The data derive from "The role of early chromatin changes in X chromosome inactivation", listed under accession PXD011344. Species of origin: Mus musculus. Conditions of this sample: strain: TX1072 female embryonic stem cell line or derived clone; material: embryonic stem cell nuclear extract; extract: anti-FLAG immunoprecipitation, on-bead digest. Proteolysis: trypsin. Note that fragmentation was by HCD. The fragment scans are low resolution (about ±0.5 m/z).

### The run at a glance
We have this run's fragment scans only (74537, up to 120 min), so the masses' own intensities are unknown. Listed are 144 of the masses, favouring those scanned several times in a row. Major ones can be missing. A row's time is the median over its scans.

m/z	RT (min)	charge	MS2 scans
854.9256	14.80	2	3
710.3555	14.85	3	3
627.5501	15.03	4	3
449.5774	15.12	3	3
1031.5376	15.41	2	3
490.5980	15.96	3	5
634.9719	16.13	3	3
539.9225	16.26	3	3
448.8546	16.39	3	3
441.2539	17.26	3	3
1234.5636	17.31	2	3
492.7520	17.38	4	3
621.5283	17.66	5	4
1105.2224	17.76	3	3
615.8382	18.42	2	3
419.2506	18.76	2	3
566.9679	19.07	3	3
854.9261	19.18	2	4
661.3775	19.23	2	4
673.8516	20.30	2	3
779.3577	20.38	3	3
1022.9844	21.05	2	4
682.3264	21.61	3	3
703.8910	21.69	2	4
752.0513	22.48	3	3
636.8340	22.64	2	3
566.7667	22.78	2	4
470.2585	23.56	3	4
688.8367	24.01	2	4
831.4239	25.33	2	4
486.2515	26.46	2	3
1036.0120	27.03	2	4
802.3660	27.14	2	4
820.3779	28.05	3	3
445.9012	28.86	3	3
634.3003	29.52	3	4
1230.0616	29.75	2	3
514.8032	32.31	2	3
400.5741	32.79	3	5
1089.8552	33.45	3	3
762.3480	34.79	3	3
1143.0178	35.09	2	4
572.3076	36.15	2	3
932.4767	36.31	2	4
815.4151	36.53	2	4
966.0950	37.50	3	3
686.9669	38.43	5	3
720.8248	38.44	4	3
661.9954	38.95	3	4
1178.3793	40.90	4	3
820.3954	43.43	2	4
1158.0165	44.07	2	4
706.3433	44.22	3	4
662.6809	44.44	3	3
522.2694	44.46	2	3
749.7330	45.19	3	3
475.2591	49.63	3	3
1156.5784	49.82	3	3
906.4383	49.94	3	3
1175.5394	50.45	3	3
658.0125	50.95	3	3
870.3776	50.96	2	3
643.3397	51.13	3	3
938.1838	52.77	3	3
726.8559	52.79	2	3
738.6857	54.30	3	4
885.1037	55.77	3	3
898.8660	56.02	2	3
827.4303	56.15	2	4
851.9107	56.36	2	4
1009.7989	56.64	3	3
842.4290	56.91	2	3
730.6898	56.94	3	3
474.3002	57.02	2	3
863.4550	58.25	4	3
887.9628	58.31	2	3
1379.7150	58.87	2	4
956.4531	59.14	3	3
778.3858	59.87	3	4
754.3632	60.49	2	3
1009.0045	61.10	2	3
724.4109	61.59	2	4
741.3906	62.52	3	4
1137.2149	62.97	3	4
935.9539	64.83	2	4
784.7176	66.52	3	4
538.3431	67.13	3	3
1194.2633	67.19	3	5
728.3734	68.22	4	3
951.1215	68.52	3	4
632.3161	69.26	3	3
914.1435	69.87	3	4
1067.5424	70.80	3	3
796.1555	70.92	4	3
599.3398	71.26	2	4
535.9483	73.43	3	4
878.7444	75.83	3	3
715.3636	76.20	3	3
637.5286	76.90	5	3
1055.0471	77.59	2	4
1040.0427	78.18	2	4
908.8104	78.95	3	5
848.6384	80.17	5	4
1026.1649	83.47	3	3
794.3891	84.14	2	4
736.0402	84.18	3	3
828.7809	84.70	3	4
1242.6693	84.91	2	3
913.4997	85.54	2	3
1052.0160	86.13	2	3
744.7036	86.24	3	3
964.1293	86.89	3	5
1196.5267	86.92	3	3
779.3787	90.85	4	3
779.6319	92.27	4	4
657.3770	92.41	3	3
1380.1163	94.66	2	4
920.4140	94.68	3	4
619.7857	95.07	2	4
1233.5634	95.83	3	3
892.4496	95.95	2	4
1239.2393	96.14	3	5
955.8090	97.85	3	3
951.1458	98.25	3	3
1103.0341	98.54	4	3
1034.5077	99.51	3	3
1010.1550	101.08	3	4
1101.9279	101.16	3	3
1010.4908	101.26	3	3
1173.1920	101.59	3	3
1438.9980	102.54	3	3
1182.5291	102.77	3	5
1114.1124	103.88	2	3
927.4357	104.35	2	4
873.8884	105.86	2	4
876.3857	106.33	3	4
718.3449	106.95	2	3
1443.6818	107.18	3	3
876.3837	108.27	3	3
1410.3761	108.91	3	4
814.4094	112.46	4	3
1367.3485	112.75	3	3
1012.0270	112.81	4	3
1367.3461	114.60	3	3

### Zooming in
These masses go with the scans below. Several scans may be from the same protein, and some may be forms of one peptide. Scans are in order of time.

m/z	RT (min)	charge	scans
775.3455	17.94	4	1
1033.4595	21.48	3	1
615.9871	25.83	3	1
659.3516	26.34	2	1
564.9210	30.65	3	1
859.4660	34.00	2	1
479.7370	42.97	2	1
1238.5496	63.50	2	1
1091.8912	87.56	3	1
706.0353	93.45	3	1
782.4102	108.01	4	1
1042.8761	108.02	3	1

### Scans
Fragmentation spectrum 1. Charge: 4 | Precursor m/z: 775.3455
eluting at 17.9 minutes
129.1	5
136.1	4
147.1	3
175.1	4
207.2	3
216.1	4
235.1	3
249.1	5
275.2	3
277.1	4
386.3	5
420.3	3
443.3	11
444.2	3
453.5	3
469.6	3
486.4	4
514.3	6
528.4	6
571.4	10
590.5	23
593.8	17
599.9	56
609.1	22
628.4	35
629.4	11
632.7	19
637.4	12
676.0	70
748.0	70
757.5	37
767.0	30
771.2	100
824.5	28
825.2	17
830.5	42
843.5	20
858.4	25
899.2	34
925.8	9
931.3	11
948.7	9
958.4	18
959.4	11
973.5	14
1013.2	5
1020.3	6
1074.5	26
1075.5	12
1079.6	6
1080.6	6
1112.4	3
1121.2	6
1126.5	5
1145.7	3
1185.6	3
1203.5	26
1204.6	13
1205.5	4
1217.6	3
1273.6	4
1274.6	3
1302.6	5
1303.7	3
Hits:
1) RAGAGDEADDERSELSHVETDTEGGAGPGGR: very high, 99%
Assignments: 175.1 = y1, 386.3 = y4, 443.3 = y5, 514.3 = y6, 571.4 = y7, 628.4 = y8, 757.5 = y9, 858.4 = y10, 973.5 = y11, 1074.5 = y12, 1203.5 = y13, 1302.6 = y14, 590.5 = y18^3+, 207.2 = b5^2+, 528.4 = b6, 958.4 = b10, 830.5 = b16^2+, 899.2 = b17^2+, 599.9 = b17^3+, 948.7 = b18^2+, 632.7 = b18^3+, 1013.2 = b19^2+, 676.0 = b19^3+, 1121.2 = b21^2+, 748.0 = b21^3+, 824.5 = b23^3+, 1185.6 = y13-18, 129.1 = a1, 843.5 = b9 or b24^3+, 771.2 = parent-18^4+, 444.2 = y5 iso1, 629.4 = y8 iso1, 959.4 = b10 iso1, 1075.5 = y12 iso1, 1204.6 = y13 iso1, 1303.7 = y14 iso1

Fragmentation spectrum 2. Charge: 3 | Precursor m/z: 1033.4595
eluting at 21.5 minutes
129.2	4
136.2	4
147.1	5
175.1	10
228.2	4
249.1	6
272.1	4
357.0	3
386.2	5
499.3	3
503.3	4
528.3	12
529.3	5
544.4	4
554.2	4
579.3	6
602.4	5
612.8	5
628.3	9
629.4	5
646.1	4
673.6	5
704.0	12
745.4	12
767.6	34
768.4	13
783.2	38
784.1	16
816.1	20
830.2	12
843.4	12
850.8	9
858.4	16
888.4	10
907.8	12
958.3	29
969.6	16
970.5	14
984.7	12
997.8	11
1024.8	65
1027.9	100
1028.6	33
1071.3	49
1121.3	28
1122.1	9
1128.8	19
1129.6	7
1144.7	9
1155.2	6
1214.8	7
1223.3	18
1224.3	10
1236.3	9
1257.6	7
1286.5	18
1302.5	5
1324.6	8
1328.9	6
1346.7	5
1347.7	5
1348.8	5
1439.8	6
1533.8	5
Same neutral mass as scan 1, in a different charge state, but 4 min later. Shared peaks include scan 1's b10, b16^2+, b21^2+, y1, y4, y8, y10 and y14.
Hits:
1) RAGAGDEADDERSELSHVETDTEGGAGPGGR: high, 90%
Assignments: 175.1 = y1, 386.2 = y4, 628.3 = y8, 858.4 = y10, 602.4 = y13^2+, 1302.5 = y14, 1439.8 = y15, 1071.3 = y21^2+, 1128.8 = y22^2+, 1286.5 = y25^2+, 228.2 = b2, 528.3 = b6, 843.4 = b9, 958.3 = b10, 544.4 = b11^2+, 830.2 = b16^2+, 1121.3 = b21^2+, 1236.3 = b23^2+, 1328.9 = b26^2+, 272.1 = y3-17, 997.8 = y20-18^2+, 129.2 = a1, 1027.9 = parent-18^3+, 529.3 = b6 iso1, 629.4 = y8 iso1

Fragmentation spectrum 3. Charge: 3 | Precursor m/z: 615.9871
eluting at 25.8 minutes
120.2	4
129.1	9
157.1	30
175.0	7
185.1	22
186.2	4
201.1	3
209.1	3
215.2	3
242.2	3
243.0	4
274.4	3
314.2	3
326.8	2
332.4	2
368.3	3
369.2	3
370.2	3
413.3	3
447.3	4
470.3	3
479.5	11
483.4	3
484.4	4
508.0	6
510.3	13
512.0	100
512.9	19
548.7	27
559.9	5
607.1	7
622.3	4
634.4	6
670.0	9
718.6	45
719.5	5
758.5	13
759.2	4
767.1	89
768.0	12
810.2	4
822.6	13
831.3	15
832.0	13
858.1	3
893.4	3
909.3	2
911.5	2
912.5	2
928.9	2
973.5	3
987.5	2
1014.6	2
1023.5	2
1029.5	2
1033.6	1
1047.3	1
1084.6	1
Hits:
1) ALEPPAEDHRDEVVLR: high, 90%
Assignments: 175.0 = y1, 1023.5 = y8, 634.4 = y10^2+, 670.0 = y11^2+, 718.6 = y12^2+, 479.5 = y12^3+, 767.1 = y13^2+, 831.3 = y14^2+, 185.1 = b2, 314.2 = b3, 369.2 = y3-18, 822.6 = y14-18^2+, 548.7 = y14-18^3+, 157.1 = a2 or y1-18, 512.0 = y8^2+ or y13^3+

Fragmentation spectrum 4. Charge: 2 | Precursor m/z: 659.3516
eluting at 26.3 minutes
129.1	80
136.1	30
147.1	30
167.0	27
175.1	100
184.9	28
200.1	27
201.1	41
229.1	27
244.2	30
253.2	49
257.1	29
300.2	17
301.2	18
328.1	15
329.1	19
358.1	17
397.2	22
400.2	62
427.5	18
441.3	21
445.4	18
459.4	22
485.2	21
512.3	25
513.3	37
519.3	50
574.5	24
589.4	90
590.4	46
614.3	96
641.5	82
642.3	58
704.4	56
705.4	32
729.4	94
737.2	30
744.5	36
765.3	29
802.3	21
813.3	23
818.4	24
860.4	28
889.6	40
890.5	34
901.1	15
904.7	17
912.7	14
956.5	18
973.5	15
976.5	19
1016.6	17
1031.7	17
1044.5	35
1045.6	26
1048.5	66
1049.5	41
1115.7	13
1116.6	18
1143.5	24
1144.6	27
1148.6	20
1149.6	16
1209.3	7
Hits:
1) LRGTADDMLAVR: very high, 99%
Assignments: 175.1 = y1, 589.4 = y5, 704.4 = y6, 890.5 = y8, 1048.5 = y10, 614.3 = b6, 729.4 = b7, 860.4 = b8, 973.5 = b9, 1044.5 = b10, 1143.5 = b11, 257.1 = y2-17, 441.3 = y4-17, 253.2 = b2-17, 956.5 = b9-17, 590.4 = y5 iso1, 705.4 = y6 iso1, 1045.6 = b10 iso1, 1049.5 = y10 iso1

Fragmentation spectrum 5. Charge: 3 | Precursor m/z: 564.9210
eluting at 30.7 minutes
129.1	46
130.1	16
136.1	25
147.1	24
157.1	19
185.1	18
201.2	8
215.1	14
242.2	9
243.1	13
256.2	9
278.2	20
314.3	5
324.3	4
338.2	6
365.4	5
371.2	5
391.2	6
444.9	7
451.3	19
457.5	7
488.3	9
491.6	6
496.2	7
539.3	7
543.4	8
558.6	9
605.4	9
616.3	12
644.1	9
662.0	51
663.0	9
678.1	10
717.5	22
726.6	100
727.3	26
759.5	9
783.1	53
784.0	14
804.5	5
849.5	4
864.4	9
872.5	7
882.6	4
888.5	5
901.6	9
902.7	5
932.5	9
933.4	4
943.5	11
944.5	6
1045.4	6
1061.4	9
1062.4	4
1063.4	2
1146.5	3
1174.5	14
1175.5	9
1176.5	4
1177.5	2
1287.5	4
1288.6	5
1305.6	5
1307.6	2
Hits: not identified

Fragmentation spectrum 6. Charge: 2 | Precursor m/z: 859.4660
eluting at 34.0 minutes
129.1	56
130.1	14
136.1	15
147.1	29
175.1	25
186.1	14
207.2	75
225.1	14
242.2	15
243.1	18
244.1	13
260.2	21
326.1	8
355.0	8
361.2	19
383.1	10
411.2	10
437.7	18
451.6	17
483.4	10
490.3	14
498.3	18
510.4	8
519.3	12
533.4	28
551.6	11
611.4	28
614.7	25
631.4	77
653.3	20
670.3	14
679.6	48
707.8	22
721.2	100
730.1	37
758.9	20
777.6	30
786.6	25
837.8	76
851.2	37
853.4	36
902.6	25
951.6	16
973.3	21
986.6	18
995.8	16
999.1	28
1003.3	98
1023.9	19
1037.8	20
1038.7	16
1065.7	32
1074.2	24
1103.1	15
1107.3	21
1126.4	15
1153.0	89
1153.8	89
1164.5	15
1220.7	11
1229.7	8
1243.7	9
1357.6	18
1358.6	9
Hits:
1) LIRDLPGHYYETLK: very high, 99%
Assignments: 147.1 = y1, 260.2 = y2, 361.2 = y3, 490.3 = y4, 653.3 = y5, 1220.7 = y10, 498.3 = b4, 611.4 = b5, 902.6 = b8, 1065.7 = b9, 1357.6 = b11, 679.6 = b11^2+, 730.1 = b12^2+, 786.6 = b13^2+, 129.1 = y1-18, 242.2 = y2-18, 136.1 = immonium Y, 1358.6 = b11 iso1

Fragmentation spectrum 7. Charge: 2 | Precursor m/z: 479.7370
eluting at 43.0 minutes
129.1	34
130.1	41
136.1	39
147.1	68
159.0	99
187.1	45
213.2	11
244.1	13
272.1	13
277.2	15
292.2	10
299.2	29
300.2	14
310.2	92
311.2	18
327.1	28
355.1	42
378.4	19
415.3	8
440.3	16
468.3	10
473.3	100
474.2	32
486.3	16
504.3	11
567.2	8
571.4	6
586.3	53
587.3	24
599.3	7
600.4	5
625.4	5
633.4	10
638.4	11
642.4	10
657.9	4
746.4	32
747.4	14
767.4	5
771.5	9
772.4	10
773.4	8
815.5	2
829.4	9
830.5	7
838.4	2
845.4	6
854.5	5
Hits:
1) EGWLYYK: very high, 99%
Assignments: 147.1 = y1, 310.2 = y2, 473.3 = y3, 586.3 = y4, 772.4 = y5, 829.4 = y6, 415.3 = y6^2+, 187.1 = b2, 486.3 = b4, 129.1 = y1-18, 130.1 = y1-17, 292.2 = y2-18, 355.1 = b3-18, 468.3 = b4-18, 136.1 = immonium Y, 474.2 = y3 iso1, 587.3 = y4 iso1

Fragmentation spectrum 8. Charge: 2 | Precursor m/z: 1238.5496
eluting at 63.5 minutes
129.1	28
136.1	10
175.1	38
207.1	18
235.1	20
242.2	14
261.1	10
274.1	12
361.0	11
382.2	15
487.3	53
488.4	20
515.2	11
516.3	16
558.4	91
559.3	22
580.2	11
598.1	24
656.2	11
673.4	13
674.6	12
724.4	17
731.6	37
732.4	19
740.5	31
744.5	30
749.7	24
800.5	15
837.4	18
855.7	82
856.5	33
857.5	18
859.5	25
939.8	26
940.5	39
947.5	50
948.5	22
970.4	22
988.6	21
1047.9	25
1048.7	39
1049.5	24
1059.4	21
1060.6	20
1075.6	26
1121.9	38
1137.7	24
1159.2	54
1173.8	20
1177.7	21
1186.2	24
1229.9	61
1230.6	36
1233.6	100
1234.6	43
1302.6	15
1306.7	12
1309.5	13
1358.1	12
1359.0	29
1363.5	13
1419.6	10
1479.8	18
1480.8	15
Hits:
1) SFFTDGSLDSWGTSEDADAPSKR: very high, 99%
Assignments: 175.1 = y1, 487.3 = y4, 558.4 = y5, 673.4 = y6, 744.5 = y7, 859.5 = y8, 988.6 = y9, 1075.6 = y10, 1233.6 = y12, 1419.6 = y13, 1047.9 = y20^2+, 1121.9 = y21^2+, 235.1 = b2, 382.2 = b3, 970.4 = b9, 1186.2 = y22-18^2+, 580.2 = b5-18, 724.4 = b7-18, 837.4 = b8-18, 207.1 = a2, 1229.9 = parent-18^2+, 488.4 = y4 iso1, 559.3 = y5 iso1, 1234.6 = y12 iso1

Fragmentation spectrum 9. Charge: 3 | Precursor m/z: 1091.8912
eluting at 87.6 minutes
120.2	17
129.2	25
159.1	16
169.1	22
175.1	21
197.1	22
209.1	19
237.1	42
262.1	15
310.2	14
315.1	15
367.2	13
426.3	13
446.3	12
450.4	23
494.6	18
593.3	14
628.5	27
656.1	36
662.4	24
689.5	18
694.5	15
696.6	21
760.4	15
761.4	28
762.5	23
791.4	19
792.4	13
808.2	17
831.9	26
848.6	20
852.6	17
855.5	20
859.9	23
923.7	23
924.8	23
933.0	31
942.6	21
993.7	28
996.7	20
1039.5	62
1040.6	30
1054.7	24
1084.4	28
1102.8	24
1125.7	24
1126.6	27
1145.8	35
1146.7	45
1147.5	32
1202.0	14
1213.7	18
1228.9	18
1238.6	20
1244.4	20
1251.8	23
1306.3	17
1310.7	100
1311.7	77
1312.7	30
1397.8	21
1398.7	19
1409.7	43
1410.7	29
Hits:
1) HVPASAVVSSAMNSAPVLGTSPSSPTFTFALSR: very high, 99%
Assignments: 175.1 = y1, 262.1 = y2, 446.3 = y4, 593.3 = y5, 694.5 = y6, 942.6 = y8, 1039.5 = y9, 1126.6 = y10, 1310.7 = y12, 656.1 = y12^2+, 1397.8 = y13, 933.0 = y18^2+, 237.1 = b2, 662.4 = b7, 761.4 = b8, 848.6 = b9, 1409.7 = b15, 859.9 = b18^2+, 1125.7 = y22-18^2+, 209.1 = a2, 1213.7 = y11 or y24^2+, 1040.6 = y9 iso1, 1311.7 = y12 iso1, 1398.7 = y13 iso1, 1410.7 = b15 iso1

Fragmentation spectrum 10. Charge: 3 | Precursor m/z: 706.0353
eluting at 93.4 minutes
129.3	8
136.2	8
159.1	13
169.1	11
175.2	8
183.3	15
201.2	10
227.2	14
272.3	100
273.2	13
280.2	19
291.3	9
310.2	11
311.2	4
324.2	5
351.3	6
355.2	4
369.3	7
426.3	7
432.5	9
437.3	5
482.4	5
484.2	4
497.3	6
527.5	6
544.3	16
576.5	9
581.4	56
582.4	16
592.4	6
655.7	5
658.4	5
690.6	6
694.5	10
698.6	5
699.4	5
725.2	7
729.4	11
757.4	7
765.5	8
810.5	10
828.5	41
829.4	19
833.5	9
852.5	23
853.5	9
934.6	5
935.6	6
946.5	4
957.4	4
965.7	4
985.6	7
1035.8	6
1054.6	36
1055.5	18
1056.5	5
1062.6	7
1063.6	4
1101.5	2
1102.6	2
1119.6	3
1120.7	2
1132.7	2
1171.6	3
Hits:
1) APAWATMVPEPISALPPDPR: very high, 99%
Assignments: 175.2 = y1, 272.3 = y2, 484.2 = y4, 581.4 = y5, 291.3 = y5^2+, 694.5 = y6, 765.5 = y7, 852.5 = y8, 1062.6 = y10, 169.1 = b2, 426.3 = b4, 497.3 = b5, 729.4 = b7, 828.5 = b8, 1054.6 = b10, 576.5 = b11^2+, 369.3 = y3-18, 810.5 = y15^2+ or b8-18, 159.1 = immonium W, 582.4 = y5 iso1, 829.4 = b8 iso1, 853.5 = y8 iso1, 1055.5 = b10 iso1, 1063.6 = y10 iso1

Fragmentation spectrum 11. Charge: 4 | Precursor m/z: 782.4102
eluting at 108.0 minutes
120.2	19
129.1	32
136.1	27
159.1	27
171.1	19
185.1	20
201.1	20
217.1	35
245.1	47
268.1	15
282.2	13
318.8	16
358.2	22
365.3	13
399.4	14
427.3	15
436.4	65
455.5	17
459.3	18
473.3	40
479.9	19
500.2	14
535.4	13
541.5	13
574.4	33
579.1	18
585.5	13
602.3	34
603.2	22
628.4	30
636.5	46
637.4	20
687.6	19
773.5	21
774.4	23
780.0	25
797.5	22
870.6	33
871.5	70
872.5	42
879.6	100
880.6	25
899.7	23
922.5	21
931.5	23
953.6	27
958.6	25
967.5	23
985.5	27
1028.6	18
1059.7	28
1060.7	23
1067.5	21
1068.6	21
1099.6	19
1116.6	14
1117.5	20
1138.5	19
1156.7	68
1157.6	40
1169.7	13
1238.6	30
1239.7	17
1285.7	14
Hits:
1) VAPLATTEDSLASIPFIDEPTSPSIDLQAK: high, 90%
Assignments: 459.3 = y4, 574.4 = y5, 774.4 = y7, 871.5 = y8, 436.4 = y8^2+, 958.6 = y9, 479.9 = y9^2+, 1059.7 = y10, 1156.7 = y11, 579.1 = y11^2+, 1285.7 = y12, 879.6 = y16^2+, 171.1 = b2, 268.1 = b3, 985.5 = b10, 1169.7 = b12, 129.1 = y1-18, 201.1 = y2-17, 535.4 = b6-18, 636.5 = b7-18, 967.5 = b10-18, 1238.6 = b13-18, 120.2 = immonium F, 637.4 = b7-18 iso1, 872.5 = y8 iso1, 1060.7 = y10 iso1, 1157.6 = y11 iso1, 1239.7 = b13-18 iso1

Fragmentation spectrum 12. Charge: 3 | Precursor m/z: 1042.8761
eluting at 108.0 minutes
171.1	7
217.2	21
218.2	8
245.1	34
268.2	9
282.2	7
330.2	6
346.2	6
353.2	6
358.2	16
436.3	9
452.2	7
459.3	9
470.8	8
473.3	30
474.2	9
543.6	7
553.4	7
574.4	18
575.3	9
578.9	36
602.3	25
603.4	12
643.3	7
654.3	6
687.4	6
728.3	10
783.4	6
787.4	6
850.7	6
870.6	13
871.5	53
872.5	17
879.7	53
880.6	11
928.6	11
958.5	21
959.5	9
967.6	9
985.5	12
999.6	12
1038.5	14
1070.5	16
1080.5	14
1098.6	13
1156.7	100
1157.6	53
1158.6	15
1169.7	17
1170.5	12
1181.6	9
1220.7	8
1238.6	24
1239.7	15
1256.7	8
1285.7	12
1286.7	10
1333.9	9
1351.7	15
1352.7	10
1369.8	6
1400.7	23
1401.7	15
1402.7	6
Same neutral mass as scan 11, in a different charge state and at about the same time. The peaks in common include scan 11's y5, y8, y8^2+, y9, y11, y11^2+, y12 and y16^2+.
Hits:
1) VAPLATTEDSLASIPFIDEPTSPSIDLQAK: very high, 99%
Assignments: 218.2 = y2, 346.2 = y3, 459.3 = y4, 574.4 = y5, 687.4 = y6, 871.5 = y8, 436.3 = y8^2+, 958.5 = y9, 1156.7 = y11, 578.9 = y11^2+, 1285.7 = y12, 643.3 = y12^2+, 1400.7 = y13, 879.7 = y16^2+, 171.1 = b2, 268.2 = b3, 452.2 = b5, 553.4 = b6, 654.3 = b7, 783.4 = b8, 985.5 = b10, 1098.6 = b11, 1169.7 = b12, 1256.7 = b13, 1369.8 = b14, 1220.7 = b24^2+, 1238.6 = b13-18, 1351.7 = b14-18, 353.2 = a4, 575.3 = y5 iso1, 872.5 = y8 iso1, 959.5 = y9 iso1, 1157.6 = y11 iso1, 1170.5 = b12 iso1, 1239.7 = b13-18 iso1, 1286.7 = y12 iso1, 1352.7 = b14-18 iso1, 1401.7 = y13 iso1

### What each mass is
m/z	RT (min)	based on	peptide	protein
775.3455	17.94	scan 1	RAGAGDEADDERSELSHVETDTEGGAGPGGR	Arhgap23
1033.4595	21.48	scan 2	RAGAGDEADDERSELSHVETDTEGGAGPGGR	Arhgap23
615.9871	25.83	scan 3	ALEPPAEDHRDEVVLR	Arhgap23
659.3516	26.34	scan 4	LRGTADDMLAVR	Arhgap23
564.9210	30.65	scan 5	not assigned	-
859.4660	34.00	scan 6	LIRDLPGHYYETLK	Arhgap23
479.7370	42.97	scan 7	EGWLYYK	Arhgap23
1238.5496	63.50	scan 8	SFFTDGSLDSWGTSEDADAPSKR	Arhgap23
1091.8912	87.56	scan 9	HVPASAVVSSAMNSAPVLGTSPSSPTFTFALSR	Arhgap23
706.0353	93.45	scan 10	APAWATMVPEPISALPPDPR	Arhgap23
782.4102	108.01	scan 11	VAPLATTEDSLASIPFIDEPTSPSIDLQAK	Arhgap23
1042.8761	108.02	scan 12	VAPLATTEDSLASIPFIDEPTSPSIDLQAK	Arhgap23

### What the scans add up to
- Scans 1, 2, 3, 4, 6, 7, 8, 9, 10, 11 and 12: 9 peptides of Rho GTPase-activating protein 23 (Arhgap23, Q69ZH9). These scans cover residues 201-220, 475-490, 529-591, 649-671, 688-694, 1016-1029, 1259-1289 and 1371-1382 of its 1483 residues.